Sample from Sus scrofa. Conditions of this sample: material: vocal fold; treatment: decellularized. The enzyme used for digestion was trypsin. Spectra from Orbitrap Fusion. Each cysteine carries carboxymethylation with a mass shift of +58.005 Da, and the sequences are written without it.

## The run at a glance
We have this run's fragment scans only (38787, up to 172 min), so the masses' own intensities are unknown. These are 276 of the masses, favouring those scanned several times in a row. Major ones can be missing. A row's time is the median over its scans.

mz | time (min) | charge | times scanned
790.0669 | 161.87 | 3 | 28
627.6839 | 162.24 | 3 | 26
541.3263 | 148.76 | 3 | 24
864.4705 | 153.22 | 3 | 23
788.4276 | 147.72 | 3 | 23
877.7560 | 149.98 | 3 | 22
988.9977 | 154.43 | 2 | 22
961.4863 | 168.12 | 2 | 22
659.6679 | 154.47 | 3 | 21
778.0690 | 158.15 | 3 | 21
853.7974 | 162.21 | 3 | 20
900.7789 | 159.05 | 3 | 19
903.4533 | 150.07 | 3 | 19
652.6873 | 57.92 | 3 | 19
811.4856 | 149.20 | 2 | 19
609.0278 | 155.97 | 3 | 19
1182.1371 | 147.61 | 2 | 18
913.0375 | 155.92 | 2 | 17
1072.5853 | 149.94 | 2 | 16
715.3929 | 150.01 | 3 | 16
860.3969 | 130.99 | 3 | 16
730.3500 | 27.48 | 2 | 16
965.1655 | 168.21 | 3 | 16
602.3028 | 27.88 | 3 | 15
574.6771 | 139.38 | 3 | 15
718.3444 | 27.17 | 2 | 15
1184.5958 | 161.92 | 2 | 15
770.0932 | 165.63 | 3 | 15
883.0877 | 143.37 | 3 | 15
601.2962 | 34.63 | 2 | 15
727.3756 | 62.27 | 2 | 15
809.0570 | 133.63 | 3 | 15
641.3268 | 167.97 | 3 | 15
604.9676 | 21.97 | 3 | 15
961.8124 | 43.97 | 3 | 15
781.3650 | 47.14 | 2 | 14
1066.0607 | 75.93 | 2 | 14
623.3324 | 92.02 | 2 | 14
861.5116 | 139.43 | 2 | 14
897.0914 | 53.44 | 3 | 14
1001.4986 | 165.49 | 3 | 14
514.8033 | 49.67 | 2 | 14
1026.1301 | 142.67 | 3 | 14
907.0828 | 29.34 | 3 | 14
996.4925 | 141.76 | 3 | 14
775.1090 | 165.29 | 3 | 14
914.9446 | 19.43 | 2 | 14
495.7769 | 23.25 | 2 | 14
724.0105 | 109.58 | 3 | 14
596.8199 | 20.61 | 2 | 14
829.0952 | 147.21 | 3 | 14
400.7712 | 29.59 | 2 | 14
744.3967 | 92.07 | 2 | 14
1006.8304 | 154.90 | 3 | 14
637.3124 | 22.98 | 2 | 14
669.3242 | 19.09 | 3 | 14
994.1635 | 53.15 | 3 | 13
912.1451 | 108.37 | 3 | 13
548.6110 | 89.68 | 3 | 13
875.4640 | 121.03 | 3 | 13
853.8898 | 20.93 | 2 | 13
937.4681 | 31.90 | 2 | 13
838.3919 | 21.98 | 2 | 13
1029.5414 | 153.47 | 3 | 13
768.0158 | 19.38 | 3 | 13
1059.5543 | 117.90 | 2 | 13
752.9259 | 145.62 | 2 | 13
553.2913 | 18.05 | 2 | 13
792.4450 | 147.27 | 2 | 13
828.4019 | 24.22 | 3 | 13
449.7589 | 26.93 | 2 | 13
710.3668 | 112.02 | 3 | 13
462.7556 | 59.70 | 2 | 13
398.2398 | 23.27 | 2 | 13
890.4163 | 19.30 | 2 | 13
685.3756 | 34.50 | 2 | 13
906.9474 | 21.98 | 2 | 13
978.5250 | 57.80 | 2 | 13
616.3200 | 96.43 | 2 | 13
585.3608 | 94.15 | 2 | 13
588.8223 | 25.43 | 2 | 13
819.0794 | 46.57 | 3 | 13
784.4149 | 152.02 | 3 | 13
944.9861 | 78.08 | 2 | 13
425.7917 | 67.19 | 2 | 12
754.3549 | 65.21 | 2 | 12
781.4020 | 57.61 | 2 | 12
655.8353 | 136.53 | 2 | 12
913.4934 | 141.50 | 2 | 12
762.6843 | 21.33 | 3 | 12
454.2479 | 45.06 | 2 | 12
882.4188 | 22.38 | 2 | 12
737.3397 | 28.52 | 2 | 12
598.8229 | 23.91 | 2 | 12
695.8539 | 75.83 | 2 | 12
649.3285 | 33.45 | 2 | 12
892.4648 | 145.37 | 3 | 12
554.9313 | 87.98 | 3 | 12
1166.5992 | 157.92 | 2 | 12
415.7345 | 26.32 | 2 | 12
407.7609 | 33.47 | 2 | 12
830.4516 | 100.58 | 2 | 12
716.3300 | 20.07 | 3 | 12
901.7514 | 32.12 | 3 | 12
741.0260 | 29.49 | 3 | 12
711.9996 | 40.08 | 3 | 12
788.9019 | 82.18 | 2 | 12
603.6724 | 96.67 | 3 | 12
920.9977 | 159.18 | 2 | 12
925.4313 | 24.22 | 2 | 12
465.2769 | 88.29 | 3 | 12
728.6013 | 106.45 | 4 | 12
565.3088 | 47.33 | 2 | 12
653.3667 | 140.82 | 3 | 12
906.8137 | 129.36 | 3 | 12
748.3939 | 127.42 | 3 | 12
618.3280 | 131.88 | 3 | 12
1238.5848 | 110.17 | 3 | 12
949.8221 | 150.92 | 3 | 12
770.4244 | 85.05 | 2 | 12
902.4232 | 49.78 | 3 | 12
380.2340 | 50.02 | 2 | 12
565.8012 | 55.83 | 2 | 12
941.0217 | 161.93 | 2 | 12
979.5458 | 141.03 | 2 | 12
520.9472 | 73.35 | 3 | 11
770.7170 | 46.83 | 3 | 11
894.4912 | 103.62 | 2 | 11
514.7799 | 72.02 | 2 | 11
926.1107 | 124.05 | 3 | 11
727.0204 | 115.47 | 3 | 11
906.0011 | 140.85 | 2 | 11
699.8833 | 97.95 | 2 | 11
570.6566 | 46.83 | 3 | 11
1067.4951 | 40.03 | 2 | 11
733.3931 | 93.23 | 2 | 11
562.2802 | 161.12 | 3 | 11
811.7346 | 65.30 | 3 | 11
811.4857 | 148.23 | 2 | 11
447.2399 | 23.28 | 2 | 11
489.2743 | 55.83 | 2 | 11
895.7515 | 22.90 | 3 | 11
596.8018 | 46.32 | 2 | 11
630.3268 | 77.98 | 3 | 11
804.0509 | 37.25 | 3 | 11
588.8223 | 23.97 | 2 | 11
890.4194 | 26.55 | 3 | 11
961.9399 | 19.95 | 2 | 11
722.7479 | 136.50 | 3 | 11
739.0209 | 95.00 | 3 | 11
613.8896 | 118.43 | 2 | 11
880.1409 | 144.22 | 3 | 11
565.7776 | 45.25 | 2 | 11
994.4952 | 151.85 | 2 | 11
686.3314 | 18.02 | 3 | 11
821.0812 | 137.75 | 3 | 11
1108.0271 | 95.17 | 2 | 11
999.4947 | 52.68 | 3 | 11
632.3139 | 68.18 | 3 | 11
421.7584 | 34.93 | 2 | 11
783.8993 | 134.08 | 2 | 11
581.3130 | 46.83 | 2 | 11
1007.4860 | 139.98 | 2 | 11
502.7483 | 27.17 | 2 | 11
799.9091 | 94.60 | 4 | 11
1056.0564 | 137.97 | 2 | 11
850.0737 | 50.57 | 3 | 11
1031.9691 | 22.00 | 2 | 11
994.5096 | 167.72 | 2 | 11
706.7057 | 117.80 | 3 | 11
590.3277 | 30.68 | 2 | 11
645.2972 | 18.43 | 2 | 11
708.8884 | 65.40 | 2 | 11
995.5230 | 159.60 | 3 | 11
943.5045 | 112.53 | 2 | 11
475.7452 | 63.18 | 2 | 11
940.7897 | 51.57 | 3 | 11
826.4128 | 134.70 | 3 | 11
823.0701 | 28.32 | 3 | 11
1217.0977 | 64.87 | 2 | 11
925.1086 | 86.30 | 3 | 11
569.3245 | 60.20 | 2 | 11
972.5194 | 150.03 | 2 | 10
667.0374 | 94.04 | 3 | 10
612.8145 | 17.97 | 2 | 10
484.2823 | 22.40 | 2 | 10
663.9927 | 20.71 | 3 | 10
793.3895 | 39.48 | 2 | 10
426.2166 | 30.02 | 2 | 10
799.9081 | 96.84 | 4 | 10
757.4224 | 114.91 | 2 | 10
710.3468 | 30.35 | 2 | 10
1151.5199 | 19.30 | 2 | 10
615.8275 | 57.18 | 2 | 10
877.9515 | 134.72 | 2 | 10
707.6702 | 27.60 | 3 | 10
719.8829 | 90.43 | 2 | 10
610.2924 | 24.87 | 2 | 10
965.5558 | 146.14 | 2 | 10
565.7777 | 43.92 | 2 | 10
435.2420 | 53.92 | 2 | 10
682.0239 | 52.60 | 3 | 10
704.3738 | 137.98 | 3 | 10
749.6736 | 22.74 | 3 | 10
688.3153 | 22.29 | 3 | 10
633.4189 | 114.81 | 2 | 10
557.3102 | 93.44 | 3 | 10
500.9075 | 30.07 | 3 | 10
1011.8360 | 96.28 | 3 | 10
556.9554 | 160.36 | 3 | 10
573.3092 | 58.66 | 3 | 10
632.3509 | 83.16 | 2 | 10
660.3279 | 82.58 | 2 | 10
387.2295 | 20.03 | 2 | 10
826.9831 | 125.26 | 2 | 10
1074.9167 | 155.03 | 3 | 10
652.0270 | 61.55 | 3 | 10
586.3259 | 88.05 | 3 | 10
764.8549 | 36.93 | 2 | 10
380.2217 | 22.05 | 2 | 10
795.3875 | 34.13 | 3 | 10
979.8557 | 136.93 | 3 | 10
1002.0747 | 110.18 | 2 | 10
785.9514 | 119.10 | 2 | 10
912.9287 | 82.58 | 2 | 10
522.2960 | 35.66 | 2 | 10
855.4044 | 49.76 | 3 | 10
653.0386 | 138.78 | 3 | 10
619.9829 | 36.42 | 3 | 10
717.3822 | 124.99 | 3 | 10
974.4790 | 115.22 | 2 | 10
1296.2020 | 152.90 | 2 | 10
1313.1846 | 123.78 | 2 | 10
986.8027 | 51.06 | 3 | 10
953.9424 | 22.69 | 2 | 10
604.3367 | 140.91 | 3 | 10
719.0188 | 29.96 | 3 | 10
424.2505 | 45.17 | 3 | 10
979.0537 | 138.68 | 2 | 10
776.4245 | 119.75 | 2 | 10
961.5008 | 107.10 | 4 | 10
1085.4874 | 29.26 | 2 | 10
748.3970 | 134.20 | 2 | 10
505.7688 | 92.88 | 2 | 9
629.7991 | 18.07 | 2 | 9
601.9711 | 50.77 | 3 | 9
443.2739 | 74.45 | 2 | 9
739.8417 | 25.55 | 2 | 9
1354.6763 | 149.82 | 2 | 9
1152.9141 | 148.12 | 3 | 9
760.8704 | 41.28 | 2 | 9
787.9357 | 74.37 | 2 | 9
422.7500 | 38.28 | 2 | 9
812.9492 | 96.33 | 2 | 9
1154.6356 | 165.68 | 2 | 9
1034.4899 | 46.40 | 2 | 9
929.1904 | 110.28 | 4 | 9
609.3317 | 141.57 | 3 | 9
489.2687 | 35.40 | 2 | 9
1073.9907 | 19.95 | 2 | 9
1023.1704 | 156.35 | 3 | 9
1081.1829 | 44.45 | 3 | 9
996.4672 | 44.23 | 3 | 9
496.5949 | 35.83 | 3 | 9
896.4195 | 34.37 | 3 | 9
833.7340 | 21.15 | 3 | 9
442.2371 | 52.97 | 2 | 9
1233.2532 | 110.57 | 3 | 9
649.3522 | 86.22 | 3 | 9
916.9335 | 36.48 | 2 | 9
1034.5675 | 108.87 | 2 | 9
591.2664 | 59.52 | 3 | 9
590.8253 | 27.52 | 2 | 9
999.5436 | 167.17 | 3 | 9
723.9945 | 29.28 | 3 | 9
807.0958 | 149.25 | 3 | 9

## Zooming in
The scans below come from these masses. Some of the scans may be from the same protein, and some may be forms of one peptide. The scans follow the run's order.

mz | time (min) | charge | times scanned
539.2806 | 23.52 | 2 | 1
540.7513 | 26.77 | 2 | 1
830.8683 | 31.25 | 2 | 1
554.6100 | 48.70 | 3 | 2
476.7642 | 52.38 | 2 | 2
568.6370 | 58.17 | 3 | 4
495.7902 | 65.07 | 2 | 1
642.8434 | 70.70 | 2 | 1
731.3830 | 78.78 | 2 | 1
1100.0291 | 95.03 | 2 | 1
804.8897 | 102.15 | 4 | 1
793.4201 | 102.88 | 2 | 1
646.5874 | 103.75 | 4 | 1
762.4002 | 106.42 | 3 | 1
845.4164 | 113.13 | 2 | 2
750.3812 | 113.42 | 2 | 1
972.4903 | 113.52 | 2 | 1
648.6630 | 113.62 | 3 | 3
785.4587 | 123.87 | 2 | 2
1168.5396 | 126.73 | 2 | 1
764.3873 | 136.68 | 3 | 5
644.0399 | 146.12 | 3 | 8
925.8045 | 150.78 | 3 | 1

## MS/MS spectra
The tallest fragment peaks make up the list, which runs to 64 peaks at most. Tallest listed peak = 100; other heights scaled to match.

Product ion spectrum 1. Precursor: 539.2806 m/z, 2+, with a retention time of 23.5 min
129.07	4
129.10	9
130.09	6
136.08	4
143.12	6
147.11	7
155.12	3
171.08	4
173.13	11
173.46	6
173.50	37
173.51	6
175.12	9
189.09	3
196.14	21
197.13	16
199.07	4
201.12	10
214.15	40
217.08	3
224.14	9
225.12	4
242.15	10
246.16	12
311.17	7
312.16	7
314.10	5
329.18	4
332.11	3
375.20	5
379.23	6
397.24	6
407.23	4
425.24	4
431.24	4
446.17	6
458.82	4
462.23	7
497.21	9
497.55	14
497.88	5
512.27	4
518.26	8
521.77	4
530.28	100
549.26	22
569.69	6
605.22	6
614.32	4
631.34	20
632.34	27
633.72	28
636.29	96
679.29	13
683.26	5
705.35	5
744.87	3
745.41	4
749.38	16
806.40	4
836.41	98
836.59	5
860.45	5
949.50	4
Best hit: QISISSSEAR
Assignment confidence: confident, 99%
Other candidates: none close
Source protein: Laminin subunit alpha-2 (A0A8D1EP26)
Explained peaks: 530.28 is parent-H2O²⁺, 836.41 is y8, 636.29 is y6, 214.15 is a2, 549.26 is y5, 749.38 is y7, 246.16 is y2, 173.13 is int(IS-CO), 242.15 is b2, 201.12 is int(IS), 224.14 is b2-H2O, 175.12 is y1, 311.17 is b3-H2O, 462.23 is y4, 312.16 is b3-NH3, 375.20 is y3, 225.12 is b2-NH3, 329.18 is b3, 199.07 is int(SE-H2O), 425.24 is b4-NH3, 512.27 is b5-NH3, 949.50 is y9, 189.09 is int(SE-CO), 217.08 is int(SE)

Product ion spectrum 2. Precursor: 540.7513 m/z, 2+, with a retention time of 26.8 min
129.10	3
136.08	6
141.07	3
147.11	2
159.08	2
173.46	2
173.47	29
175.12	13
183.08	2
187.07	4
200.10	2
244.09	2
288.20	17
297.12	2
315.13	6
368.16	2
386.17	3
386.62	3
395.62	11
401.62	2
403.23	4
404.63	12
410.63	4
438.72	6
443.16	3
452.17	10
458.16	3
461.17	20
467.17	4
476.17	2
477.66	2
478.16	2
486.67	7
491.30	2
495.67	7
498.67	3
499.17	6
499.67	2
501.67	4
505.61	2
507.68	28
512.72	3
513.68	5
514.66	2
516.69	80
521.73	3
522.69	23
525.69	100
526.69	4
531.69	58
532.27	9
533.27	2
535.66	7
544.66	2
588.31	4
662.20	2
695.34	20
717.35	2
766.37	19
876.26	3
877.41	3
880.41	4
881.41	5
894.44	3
Best hit: ADQAYEDIR
Assignment confidence: confident, 99%
Other candidates: none close
Source protein: Coronin (A0A4X1TZK1)
Explained peaks: 695.34 is y5, 766.37 is y6, 288.20 is y2, 175.12 is y1, 532.27 is y4, 438.72 is y7-H2O²⁺, 315.13 is b3, 136.08 is immonium Y, 187.07 is b2, 403.23 is y3, 386.17 is b4, 877.41 is y7-NH3, 894.44 is y7, 159.08 is a2, 368.16 is b4-H2O, 297.12 is b3-H2O

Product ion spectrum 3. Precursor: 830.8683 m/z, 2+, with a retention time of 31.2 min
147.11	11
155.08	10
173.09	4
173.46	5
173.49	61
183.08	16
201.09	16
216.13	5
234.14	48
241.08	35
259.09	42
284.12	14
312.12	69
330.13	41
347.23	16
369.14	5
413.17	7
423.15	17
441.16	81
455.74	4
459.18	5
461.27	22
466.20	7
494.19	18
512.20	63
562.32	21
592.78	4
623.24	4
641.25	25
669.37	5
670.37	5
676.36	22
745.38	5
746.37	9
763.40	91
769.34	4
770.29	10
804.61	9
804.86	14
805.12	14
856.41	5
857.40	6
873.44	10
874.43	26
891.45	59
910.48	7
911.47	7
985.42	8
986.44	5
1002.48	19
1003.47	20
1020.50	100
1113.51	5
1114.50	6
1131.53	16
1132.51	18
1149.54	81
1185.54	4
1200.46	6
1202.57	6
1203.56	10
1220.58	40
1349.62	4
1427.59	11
Best hit: (pyro)-QAEEAEEQSNTNLSK
Assignment confidence: confident, 99%
Other candidates: none close
Source protein: Myosin-2 (MYH2, Q9TV63)
Explained peaks: 1020.50 is y9, 763.40 is y7, 441.16 is b4, 1149.54 is y10, 312.12 is b3, 512.20 is b5, 891.45 is y8, 234.14 is y2, 259.09 is int(EE), 330.13 is int(AEE), 1220.58 is y11, 241.08 is int(EE-H2O), 874.43 is y8-NH3, 641.25 is b6, 676.36 is y6, 461.27 is y4, 562.32 is y5, 1003.47 is y9-NH3, 1002.48 is y9-H2O, 494.19 is b5-H2O, 1132.51 is y10-NH3, 423.15 is b4-H2O, 347.23 is y3, 1131.53 is y10-H2O, 201.09 is int(AE), 183.08 is b2, 284.12 is a3, 1427.59 is b13, 147.11 is y1, 1203.56 is y11-NH3, 155.08 is a2, 873.44 is y8-H2O, 746.37 is y7-NH3, 413.17 is a4, 1202.57 is y11-H2O, 1200.46 is b11, 745.38 is y7-H2O, 216.13 is y2-H2O, 459.18 is int(EEAE), 623.24 is b6-H2O, 173.09 is int(AE-CO), 1349.62 is y12

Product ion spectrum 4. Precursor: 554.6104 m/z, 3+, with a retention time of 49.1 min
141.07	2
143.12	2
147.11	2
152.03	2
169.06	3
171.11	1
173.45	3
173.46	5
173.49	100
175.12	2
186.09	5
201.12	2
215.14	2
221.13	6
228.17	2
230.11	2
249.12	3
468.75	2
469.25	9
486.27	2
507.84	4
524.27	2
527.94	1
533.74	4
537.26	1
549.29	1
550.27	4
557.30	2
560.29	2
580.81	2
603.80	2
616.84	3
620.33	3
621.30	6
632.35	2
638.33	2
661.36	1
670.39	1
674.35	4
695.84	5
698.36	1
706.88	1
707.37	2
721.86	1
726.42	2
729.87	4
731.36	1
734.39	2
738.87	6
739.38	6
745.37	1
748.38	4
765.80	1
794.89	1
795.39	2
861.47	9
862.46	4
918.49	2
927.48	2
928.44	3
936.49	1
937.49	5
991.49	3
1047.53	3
Best hit: GQEDLKEQLAM(ox)VER
Assignment confidence: confident, 99%
Other candidates: none close
Source protein: Myosin-2 (MYH2, Q9TV63)
Explained peaks: 739.38 is y12²⁺ iso1, 738.87 is y12²⁺, 621.30 is y5, 186.09 is b2, 674.35 is y11²⁺, 729.87 is y12-H2O²⁺, 550.27 is y4, 169.06 is b2-NH3, 991.49 is y8, 616.84 is y10²⁺, 928.44 is b8, 486.27 is y4-CH4SO, 557.30 is y5-CH4SO, 707.37 is y12-CH4SO²⁺ iso1, 927.48 is y8-CH4SO, 734.39 is y6, 560.29 is y9²⁺, 175.12 is y1, 706.88 is y12-CH4SO²⁺, 670.39 is y6-CH4SO

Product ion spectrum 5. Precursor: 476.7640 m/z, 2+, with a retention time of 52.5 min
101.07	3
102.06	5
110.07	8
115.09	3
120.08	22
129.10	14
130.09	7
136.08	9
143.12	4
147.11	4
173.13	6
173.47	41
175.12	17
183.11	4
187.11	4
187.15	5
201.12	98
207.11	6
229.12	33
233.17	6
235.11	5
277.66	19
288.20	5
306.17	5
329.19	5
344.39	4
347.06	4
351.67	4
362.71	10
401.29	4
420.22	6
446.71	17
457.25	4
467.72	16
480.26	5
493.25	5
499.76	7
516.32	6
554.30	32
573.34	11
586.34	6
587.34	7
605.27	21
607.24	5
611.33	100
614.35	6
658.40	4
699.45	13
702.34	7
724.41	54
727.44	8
Best hit: unassigned

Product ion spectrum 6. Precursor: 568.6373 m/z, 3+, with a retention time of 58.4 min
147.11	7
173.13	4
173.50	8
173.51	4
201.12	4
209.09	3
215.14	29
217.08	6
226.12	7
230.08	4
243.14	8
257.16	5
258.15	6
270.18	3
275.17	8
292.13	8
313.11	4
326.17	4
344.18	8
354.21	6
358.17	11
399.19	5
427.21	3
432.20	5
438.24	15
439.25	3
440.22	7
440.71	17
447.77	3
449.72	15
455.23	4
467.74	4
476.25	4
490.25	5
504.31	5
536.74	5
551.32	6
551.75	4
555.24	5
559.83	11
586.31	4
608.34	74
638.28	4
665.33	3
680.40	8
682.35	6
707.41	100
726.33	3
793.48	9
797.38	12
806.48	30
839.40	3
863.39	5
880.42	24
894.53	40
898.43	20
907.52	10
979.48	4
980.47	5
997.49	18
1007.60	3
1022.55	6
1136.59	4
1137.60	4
Best hit: NKDPLNDTVVGLYQK
Assignment confidence: confident, 99%
Other candidates: none close
Source protein: Myosin-2 (MYH2, Q9TV63)
Explained peaks: 707.41 is y6, 608.34 is y5, 806.48 is y7, 880.42 is b8-H2O, 898.43 is b8, 997.49 is b9, 440.71 is b8-H2O²⁺, 449.72 is b8²⁺, 438.24 is y3, 797.38 is b7, 358.17 is b3, 907.52 is y8, 275.17 is y2, 292.13 is int(YQ), 226.12 is b2-NH3, 147.11 is y1, 440.22 is int(DPLN), 258.15 is y2-NH3, 682.35 is b6, 551.32 is y4, 1022.55 is y9, 354.21 is y6²⁺, 217.08 is int(DT), 490.25 is b9-H2O²⁺, 257.16 is y2-H2O, 980.47 is b9-NH3, 399.19 is b7²⁺, 173.13 is int(TV-CO), 326.17 is int(DPL), 230.08 is int(ND), 455.23 is b4, 201.12 is int(TV), 1137.60 is y10 iso1, 979.48 is b9-H2O, 1136.59 is y10, 665.33 is b6-NH3, 270.18 is int(VGL)

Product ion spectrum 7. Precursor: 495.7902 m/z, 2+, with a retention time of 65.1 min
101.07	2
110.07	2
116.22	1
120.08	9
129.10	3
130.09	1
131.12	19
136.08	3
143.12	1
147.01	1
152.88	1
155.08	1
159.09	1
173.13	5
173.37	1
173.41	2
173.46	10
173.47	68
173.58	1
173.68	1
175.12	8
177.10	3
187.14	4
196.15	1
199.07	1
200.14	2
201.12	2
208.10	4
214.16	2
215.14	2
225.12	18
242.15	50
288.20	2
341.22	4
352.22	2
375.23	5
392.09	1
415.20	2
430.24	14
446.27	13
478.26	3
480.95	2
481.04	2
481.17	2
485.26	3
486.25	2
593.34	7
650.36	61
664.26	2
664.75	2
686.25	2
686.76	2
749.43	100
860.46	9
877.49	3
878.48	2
Best hit: LQVGFASIR
Assignment confidence: confident, 99%
Other candidates: none close
Source protein: MICOS complex subunit (A0A8D0MIB2)
Explained peaks: 749.43 is y7, 650.36 is y6, 242.15 is b2, 225.12 is b2-NH3, 430.24 is y8-H2O²⁺, 446.27 is y4, 860.46 is y8-NH3, 120.08 is immonium F, 175.12 is y1, 593.34 is y5, 173.13 is int(SI-CO), 375.23 is y3, 341.22 is b3, 877.49 is y8, 214.16 is a2, 288.20 is y2, 201.12 is int(SI), 101.07 is immonium Q

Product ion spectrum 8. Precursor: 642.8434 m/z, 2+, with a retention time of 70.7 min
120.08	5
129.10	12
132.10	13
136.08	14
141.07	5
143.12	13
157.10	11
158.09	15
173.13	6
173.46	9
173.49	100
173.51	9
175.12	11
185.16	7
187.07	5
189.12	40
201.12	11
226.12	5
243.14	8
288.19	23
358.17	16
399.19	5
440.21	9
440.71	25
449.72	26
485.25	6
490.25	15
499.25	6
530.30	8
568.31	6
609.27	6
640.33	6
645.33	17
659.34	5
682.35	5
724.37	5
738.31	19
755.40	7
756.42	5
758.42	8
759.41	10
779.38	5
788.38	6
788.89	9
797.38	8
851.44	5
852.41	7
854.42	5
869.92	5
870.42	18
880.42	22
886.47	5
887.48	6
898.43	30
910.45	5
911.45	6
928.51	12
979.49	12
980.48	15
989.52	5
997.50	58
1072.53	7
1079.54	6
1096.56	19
Compared with scan 6, this peptide measures about 419.22 Da lighter. Shared peaks include scan 6's b3, b6, b7, b7²⁺, b8, b8²⁺ and b9. Moved by the same mass: scan 6's y4 to 132.10 (y1 here), y5 to 189.12 (y2 here), y6 to 288.19 (y3 here).
Best hit: NKDPLNDTVVGL
Assignment confidence: confident, 99%
Other candidates: none close
Source protein: Myosin-2 (MYH2, Q9TV63)
Explained peaks: 997.50 is b9, 189.12 is y2, 898.43 is b8, 449.72 is b8²⁺, 440.71 is b8-H2O²⁺, 288.19 is y3, 880.42 is b8-H2O, 1096.56 is b10, 358.17 is b3, 980.48 is b9-NH3, 490.25 is b9-H2O²⁺, 132.10 is y1, 129.10 is int(VG-CO), 979.49 is b9-H2O, 201.12 is int(TV), 157.10 is int(VG), 440.21 is int(DPLN), 797.38 is b7, 243.14 is b2, 568.31 is b5, 499.25 is b9²⁺, 173.13 is int(TV-CO), 1079.54 is b10-NH3, 640.33 is int(PLNDTV), 226.12 is b2-NH3, 682.35 is b6, 399.19 is b7²⁺

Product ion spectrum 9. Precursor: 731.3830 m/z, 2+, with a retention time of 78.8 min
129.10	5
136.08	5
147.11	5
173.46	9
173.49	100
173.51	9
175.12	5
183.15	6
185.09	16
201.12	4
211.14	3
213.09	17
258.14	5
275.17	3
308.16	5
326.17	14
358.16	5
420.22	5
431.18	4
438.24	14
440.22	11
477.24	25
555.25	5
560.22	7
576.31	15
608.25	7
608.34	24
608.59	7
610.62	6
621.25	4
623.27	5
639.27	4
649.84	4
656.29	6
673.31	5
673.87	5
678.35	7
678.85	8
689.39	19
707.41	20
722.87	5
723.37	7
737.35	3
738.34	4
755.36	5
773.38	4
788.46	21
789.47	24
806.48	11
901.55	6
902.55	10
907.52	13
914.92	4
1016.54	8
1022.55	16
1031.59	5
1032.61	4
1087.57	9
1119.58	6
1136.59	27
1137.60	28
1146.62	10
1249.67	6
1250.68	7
Compared with scan 6, this peptide measures about 242.14 Da lighter. The peaks in common include that scan's y2, y3, y5, y6, y7, y8, y9 and y10. Shifted by that mass: that scan's b4 to 213.09 (b2 here), b6 to 440.22 (b4 here), b7 to 555.25 (b5 here), b8 to 656.29 (b6 here), b9 to 755.36 (b7 here).
Best hit: DPLNDTVVGLYQK
Assignment confidence: confident, 99%
Other candidates: none close
Source protein: Myosin-2 (MYH2, Q9TV63)
Explained peaks: 1137.60 is y10 iso1, 1136.59 is y10, 608.34 is y5, 707.41 is y6, 213.09 is b2, 1022.55 is y9, 185.09 is a2, 326.17 is b3, 438.24 is y3, 907.52 is y8, 806.48 is y7, 440.22 is b4, 723.37 is parent-NH3²⁺ iso1, 1250.68 is y11 iso1, 1119.58 is y10-NH3, 656.29 is b6, 1249.67 is y11, 258.14 is y2-NH3, 147.11 is y1, 722.87 is parent-NH3²⁺, 308.16 is b3-H2O, 129.10 is y1-H2O, 673.87 is y12²⁺, 136.08 is immonium Y, 755.36 is b7, 555.25 is b5, 639.27 is b6-NH3, 738.34 is b7-NH3, 737.35 is b7-H2O, 275.17 is y2
Looks chimeric with: SDIDEIVLVGGSTR, 2+, precursor 730.88. Ions: 175.12 is y1, 420.22 is y4, 431.18 is b4, 477.24 is y5, 560.22 is b5, 576.31 is y6, 689.39 is y7, 788.46 is y8, 901.55 is y9

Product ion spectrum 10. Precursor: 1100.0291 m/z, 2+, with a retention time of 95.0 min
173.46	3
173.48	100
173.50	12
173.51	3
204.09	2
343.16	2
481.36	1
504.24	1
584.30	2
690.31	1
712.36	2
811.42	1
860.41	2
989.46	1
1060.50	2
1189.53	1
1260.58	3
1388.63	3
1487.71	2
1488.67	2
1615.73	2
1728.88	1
Best hit: NDLQLQVQAEAEGLADAEER
Assignment confidence: confident, 99%
Other candidates: none close
Source protein: Myosin-2 (MYH2, Q9TV63)
Explained peaks: 1260.58 is y12, 1388.63 is y13, 1487.71 is y14, 860.41 is y8, 343.16 is b3, 584.30 is b5, 1060.50 is y10, 712.36 is b6, 1615.73 is y15, 504.24 is y4, 690.31 is y6, 989.46 is y9, 1189.53 is y11, 811.42 is b7

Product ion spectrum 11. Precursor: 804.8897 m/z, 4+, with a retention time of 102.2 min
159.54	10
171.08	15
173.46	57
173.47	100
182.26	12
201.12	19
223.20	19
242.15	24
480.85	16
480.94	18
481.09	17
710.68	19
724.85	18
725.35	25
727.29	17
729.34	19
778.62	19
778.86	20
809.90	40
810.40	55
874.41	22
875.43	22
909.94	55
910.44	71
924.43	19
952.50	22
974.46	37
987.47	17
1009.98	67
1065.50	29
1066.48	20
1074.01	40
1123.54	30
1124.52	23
Best hit: EKN(deam)DLQLQVQAEAEGLADAEERCDQLIK selected as M+1
Assignment confidence: likely, 70%
Other candidates: EKNDLQ(deam)LQVQAEAEGLADAEERCDQLIK selected as M+1 - unlikely, 20%
Source protein: Myosin-2 (MYH2, Q9TV63)
Explained peaks, taking the likeliest candidate: 910.44 is y16²⁺ iso1, 1009.98 is y18²⁺, 909.94 is y16²⁺, 810.40 is y14²⁺ iso1, 809.90 is y14²⁺, 1074.01 is y19²⁺, 974.46 is y17²⁺, 1123.54 is y20²⁺, 1065.50 is y19-NH3²⁺, 725.35 is y12²⁺ iso1, 952.50 is b8-H2O, 874.41 is y15²⁺, 729.34 is b6, 724.85 is y12²⁺

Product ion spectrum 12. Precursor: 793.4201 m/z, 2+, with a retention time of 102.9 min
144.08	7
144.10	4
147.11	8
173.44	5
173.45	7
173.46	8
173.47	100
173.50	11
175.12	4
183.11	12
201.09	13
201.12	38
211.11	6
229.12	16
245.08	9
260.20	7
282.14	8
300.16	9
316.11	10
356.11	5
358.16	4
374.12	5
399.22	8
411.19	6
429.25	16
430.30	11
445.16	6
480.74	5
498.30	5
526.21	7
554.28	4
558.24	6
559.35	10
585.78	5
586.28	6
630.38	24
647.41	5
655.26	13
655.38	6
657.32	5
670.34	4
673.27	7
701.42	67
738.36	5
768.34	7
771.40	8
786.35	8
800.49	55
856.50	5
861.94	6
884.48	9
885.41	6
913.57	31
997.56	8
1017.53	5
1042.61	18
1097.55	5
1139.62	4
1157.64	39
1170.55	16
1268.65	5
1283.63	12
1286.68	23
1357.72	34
Best hit: EVAEDELVAAEGLLK
Assignment confidence: confident, 99%
Other candidates: none close
Source protein: Laminin subunit alpha-2 (A0A8D1EP26)
Explained peaks: 701.42 is y7, 800.49 is y8, 1157.64 is y11, 201.12 is a2, 1357.72 is y13, 913.57 is y9, 630.38 is y6, 1286.68 is y12, 1042.61 is y10, 229.12 is b2, 655.26 is b6-H2O, 201.09 is int(AE), 430.30 is y4, 316.11 is int(AED), 559.35 is y5, 245.08 is int(ED), 300.16 is b3, 786.35 is b7, 147.11 is y1, 282.14 is b3-H2O, 526.21 is b5-H2O, 768.34 is b7-H2O, 673.27 is b6, 260.20 is y2, 445.16 is int(AEDE), 211.11 is b2-H2O, 411.19 is b4-H2O, 885.41 is b8, 374.12 is int(EDE), 356.11 is int(EDE-H2O), 358.16 is int(DEL)
Looks chimeric with: YALSHPDTVEGLVLINIDPNAK, 3+, precursor 793.76. Ions: 429.25 is y4, 771.40 is y7, 884.48 is y8, 1170.55 is b11, 1283.63 is b12

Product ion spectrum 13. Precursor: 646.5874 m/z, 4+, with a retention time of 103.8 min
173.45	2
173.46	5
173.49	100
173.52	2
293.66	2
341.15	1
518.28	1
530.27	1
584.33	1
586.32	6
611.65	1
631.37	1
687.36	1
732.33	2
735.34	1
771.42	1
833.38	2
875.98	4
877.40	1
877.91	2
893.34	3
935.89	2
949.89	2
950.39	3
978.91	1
Best hit: RSQSASDTPLSQHTLETLLEEIK
Assignment confidence: possible, 60%
Other candidates: none close
Source protein: Coronin (A0A4X1TZK1), if the peptide is right
Explained peaks: 875.98 is y15²⁺, 732.33 is b7, 833.38 is b8, 530.27 is b5, 584.33 is y15³⁺, 518.28 is y4, 631.37 is y5

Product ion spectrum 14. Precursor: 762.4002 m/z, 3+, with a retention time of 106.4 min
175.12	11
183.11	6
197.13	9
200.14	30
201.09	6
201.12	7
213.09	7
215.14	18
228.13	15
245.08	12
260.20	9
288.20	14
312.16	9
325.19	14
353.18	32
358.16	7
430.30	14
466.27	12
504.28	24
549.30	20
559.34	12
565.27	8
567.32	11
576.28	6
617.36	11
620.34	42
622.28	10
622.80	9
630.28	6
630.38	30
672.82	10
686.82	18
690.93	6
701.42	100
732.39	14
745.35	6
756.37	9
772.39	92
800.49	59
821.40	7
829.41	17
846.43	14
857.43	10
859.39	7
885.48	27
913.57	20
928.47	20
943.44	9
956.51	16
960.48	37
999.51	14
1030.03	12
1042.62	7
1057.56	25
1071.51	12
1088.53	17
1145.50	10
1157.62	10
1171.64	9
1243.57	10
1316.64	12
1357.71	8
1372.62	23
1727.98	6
Relative to scan 12, the neutral mass is about 699.35 Da heavier. The peaks in common include scan 12's y5, y6, y7, y8, y9, y10, y11 and y13. Moved by the same mass: that scan's b2 to 928.47 (b8 here), b3 to 999.51 (b9 here), b6 to 1372.62 (b12 here).
Best hit: NLDTQKEVAEDELVAAEGLLK
Assignment confidence: confident, 99%
Other candidates: none close
Source protein: Laminin subunit alpha-2 (A0A8D1EP26)
Explained peaks: 701.42 is y7, 800.49 is y8, 200.14 is a2, 630.38 is y6, 1372.62 is b12, 928.47 is b8, 913.57 is y9, 686.82 is b12²⁺, 829.41 is b7, 228.13 is b2, 430.30 is y4, 999.51 is b9, 559.34 is y5, 622.28 is b11²⁺, 1243.57 is b11, 1157.62 is y11, 260.20 is y2, 1357.71 is y13, 1042.62 is y10, 358.16 is int(DEL)
Looks chimeric with: EISPDTTLLDLQNNDISELR, 3+, precursor 762.72. Ions: 175.12 is y1, 288.20 is y2, 504.28 is y4, 617.36 is y5, 732.39 is y6, 846.43 is y7, 960.48 is y8, 1088.53 is y9, 1316.64 is y11

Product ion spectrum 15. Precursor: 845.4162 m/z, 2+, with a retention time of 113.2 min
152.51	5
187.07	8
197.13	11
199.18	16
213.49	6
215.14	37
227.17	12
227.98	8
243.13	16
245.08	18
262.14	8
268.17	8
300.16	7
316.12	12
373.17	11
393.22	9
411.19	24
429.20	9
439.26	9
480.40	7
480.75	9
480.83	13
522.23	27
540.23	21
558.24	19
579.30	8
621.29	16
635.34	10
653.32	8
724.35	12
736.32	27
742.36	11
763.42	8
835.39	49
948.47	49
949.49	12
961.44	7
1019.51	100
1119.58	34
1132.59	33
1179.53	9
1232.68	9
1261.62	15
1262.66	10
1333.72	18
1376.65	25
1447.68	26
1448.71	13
Best hit: ELADEIALVDVMEDK
Assignment confidence: confident, 99%
Other candidates: none close
Source protein: L-lactate dehydrogenase A chain (LDHA, P00339)
Explained peaks: 1019.51 is y9, 835.39 is y7, 948.47 is y8, 215.14 is a2, 1132.59 is y10, 736.32 is y6, 522.23 is y4, 1447.68 is y13, 1376.65 is y12, 411.19 is b4-H2O, 540.23 is b5-H2O, 558.24 is b5, 245.08 is int(DE), 621.29 is y5, 243.13 is b2, 1261.62 is y11, 316.12 is int(ADE), 724.35 is y13²⁺, 373.17 is y3-H2O, 742.36 is b7, 429.20 is b4, 653.32 is b6-H2O, 262.14 is y2, 187.07 is int(AD), 300.16 is int(LAD)

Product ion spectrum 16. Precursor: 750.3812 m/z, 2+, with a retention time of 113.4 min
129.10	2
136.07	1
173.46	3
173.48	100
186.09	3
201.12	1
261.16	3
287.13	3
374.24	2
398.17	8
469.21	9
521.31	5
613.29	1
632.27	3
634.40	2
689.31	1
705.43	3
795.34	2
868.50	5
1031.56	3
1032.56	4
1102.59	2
Best hit: (pyro)-QTGQAYYAIFLNK
Assignment confidence: confident, 99%
Other candidates: none close
Source protein: Laminin subunit alpha-2 (A0A8D1EP26)
Explained peaks: 469.21 is b5, 398.17 is b4, 521.31 is y4, 868.50 is y7, 1032.56 is y8 iso1, 705.43 is y6, 261.16 is y2, 287.13 is int(TGQ), 1031.56 is y8, 632.27 is b6, 1102.59 is y9, 374.24 is y3, 634.40 is y5, 129.10 is y1-H2O, 795.34 is b7, 136.07 is immonium Y

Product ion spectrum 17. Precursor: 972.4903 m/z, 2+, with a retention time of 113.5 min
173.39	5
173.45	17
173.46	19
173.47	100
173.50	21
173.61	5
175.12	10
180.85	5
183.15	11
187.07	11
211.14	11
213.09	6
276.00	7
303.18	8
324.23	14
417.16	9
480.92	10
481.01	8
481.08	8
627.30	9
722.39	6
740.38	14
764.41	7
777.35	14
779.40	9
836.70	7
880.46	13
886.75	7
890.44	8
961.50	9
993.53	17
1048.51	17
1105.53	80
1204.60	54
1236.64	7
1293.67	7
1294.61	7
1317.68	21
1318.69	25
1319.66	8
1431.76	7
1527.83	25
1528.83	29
Best hit: GEETPIIVGSALCALEQR
Assignment confidence: confident, 99%
Other candidates: none close
Source protein: Elongation factor Tu (A0A4X1UAP2)
Explained peaks: 1105.53 is y10, 1204.60 is y11, 1528.83 is y14 iso1, 1527.83 is y14, 1318.69 is y12 iso1, 1317.68 is y12, 1048.51 is y9, 777.35 is y6, 324.23 is int(PII), 740.38 is b7, 211.14 is int(PI), 187.07 is b2, 183.15 is int(PI-CO), 175.12 is y1, 417.16 is b4, 627.30 is b6, 890.44 is y7, 303.18 is y2, 764.41 is y14²⁺

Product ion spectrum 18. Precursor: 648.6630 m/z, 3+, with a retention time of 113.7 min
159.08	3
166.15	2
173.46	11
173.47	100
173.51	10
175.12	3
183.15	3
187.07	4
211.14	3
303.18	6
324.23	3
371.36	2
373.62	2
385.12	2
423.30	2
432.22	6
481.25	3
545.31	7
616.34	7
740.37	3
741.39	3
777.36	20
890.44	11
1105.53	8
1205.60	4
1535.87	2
The same neutral mass as scan 17, in a different charge state and at about the same time. Recurring here: scan 17's b2, y1, y2, y6, y7 and y10.
Best hit: GEETPIIVGSALCALEQR
Assignment confidence: confident, 99%
Other candidates: none close
Source protein: Elongation factor Tu (A0A4X1UAP2)
Explained peaks: 777.36 is y6, 890.44 is y7, 1105.53 is y10, 616.34 is y5, 545.31 is y4, 432.22 is y3, 303.18 is y2, 187.07 is b2, 159.08 is a2, 175.12 is y1, 324.23 is int(PII), 423.30 is int(PIIV)

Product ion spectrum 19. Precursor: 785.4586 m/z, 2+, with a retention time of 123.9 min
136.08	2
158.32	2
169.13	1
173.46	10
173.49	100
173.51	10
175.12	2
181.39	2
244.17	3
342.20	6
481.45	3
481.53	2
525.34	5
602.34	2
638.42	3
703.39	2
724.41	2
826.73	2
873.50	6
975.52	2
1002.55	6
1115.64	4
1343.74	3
Best hit: LLDLLEGLTGTSLPK
Assignment confidence: confident, 99%
Other candidates: none close
Source protein: Utrophin (A0A4X1VQ13)
Explained peaks: 873.50 is y9, 1002.55 is y10, 342.20 is b3, 1115.64 is y11, 244.17 is y2, 1343.74 is y13, 703.39 is y7, 602.34 is y6

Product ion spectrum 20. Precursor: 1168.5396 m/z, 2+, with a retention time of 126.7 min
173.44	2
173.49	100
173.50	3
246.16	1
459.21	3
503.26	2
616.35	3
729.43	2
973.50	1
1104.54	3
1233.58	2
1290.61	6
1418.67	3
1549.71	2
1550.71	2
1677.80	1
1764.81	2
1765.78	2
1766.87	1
Best hit: LETDISQMQGEMEDILQEAR
Assignment confidence: confident, 99%
Other candidates: none close
Source protein: Myosin-2 (MYH2, Q9TV63)
Explained peaks: 1290.61 is y11, 1418.67 is y12, 459.21 is b4, 616.35 is y5, 1104.54 is y9, 1550.71 is y13 iso1, 1549.71 is y13, 729.43 is y6, 1764.81 is y15, 1233.58 is y10, 503.26 is y4, 246.16 is y2, 973.50 is y8

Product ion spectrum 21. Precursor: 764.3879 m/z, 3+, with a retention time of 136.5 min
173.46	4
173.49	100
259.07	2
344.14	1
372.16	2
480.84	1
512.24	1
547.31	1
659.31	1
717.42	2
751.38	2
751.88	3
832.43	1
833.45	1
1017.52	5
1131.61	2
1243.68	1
Best hit: EDVFLSVPCILGQN(deam)GISDVVK
Assignment confidence: probable, 90%
Other candidates: none close
Source protein: L-lactate dehydrogenase A chain (LDHA, P00339)
Explained peaks: 1017.52 is y10, 751.88 is y14²⁺ iso1, 751.38 is y14²⁺, 717.42 is y7, 1243.68 is y12, 547.31 is y5, 832.43 is y8, 344.14 is b3

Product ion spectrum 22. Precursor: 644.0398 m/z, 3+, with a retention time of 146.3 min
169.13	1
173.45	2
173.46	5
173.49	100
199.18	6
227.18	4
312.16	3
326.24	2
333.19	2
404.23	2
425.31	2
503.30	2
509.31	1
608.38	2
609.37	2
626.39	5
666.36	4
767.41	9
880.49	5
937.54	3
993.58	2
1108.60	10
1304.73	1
Best hit: LLVVSNPVDILTYVAWK
Assignment confidence: confident, 98%
Other candidates: none close
Source protein: L-lactate dehydrogenase A chain (LDHA, P00339)
Explained peaks: 1108.60 is y9, 767.41 is y6, 199.18 is a2, 880.49 is y7, 626.39 is b6, 227.18 is b2, 666.36 is y5, 312.16 is int(PVD), 937.54 is b9, 404.23 is y3, 608.38 is b6-H2O, 326.24 is b3, 333.19 is y2, 993.58 is y8, 503.30 is y4, 425.31 is b4, 609.37 is b6-NH3, 1304.73 is y11

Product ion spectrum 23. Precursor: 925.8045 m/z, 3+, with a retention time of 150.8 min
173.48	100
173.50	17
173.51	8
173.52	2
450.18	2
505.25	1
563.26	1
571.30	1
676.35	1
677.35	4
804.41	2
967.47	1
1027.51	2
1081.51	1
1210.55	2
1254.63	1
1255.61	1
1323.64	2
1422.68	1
Best hit: VPSGGQELTSALNVVLENYQLLCNR
Assignment confidence: probable, 90%
Other candidates: none close
Source protein: Utrophin (A0A4X1VQ13)
Explained peaks: 1323.64 is y10, 450.18 is y3, 1027.51 is b11, 1210.55 is y9, 804.41 is y6, 1081.51 is y8, 676.35 is y5, 563.26 is y4, 1254.63 is b13, 967.47 is y7

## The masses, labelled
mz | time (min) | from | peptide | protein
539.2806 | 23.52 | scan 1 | QISISSSEAR | Laminin subunit alpha-2 (A0A8D1EP26)
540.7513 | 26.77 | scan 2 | ADQAYEDIR | Coronin (A0A4X1TZK1)
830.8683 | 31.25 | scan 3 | (pyro)-QAEEAEEQSNTNLSK | MYH2
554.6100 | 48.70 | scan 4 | GQEDLKEQLAM(ox)VER | MYH2
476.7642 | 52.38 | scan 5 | unknown | -
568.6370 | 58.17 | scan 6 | NKDPLNDTVVGLYQK | MYH2
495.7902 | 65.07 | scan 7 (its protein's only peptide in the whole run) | LQVGFASIR | MICOS complex subunit (A0A8D0MIB2) (rests on one peptide)
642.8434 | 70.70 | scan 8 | NKDPLNDTVVGL | MYH2
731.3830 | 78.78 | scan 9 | DPLNDTVVGLYQK | MYH2
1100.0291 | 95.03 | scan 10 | NDLQLQVQAEAEGLADAEER | MYH2
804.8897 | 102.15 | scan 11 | EKN(deam)DLQLQVQAEAEGLADAEERCDQLIK selected as M+1 (uncertain) | MYH2
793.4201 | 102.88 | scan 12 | EVAEDELVAAEGLLK | Laminin subunit alpha-2 (A0A8D1EP26)
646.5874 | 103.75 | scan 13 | RSQSASDTPLSQHTLETLLEEIK (uncertain) | Coronin (A0A4X1TZK1), if the peptide is right
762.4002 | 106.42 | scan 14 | NLDTQKEVAEDELVAAEGLLK | Laminin subunit alpha-2 (A0A8D1EP26)
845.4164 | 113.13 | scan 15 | ELADEIALVDVMEDK | LDHA
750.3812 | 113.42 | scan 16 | (pyro)-QTGQAYYAIFLNK | Laminin subunit alpha-2 (A0A8D1EP26)
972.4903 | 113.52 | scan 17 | GEETPIIVGSALCALEQR | Elongation factor Tu (A0A4X1UAP2)
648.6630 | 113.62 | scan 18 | GEETPIIVGSALCALEQR | Elongation factor Tu (A0A4X1UAP2)
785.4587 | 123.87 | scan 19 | LLDLLEGLTGTSLPK | Utrophin (A0A4X1VQ13)
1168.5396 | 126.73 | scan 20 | LETDISQMQGEMEDILQEAR | MYH2
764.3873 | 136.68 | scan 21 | EDVFLSVPCILGQN(deam)GISDVVK | LDHA
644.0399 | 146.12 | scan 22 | LLVVSNPVDILTYVAWK | LDHA
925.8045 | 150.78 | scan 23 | VPSGGQELTSALNVVLENYQLLCNR | Utrophin (A0A4X1VQ13)

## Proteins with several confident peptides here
- Scans 1, 12, 14 and 16: 4 peptides of Laminin subunit alpha-2 (A0A8D1EP26). These scans cover residues 570-579, 1737-1757 and 2585-2597 of its 3128 residues.
- Scans 3, 4, 6, 8, 9, 10, 11 and 20: 8 peptides of Myosin-2 (MYH2, Q9TV63). These scans cover residues 600-614, 887-914, 1667-1680, 1734-1753 and 1885-1899 of its 1939 residues.
- Scans 15, 21 and 22: 3 peptides of L-lactate dehydrogenase A chain (LDHA, P00339). These scans cover residues 43-57, 133-149 and 285-305 of its 332 residues.
- Scans 19 and 23: 2 peptides of Utrophin (A0A4X1VQ13). These scans cover residues 66-80 and 1196-1220 of its 3451 residues.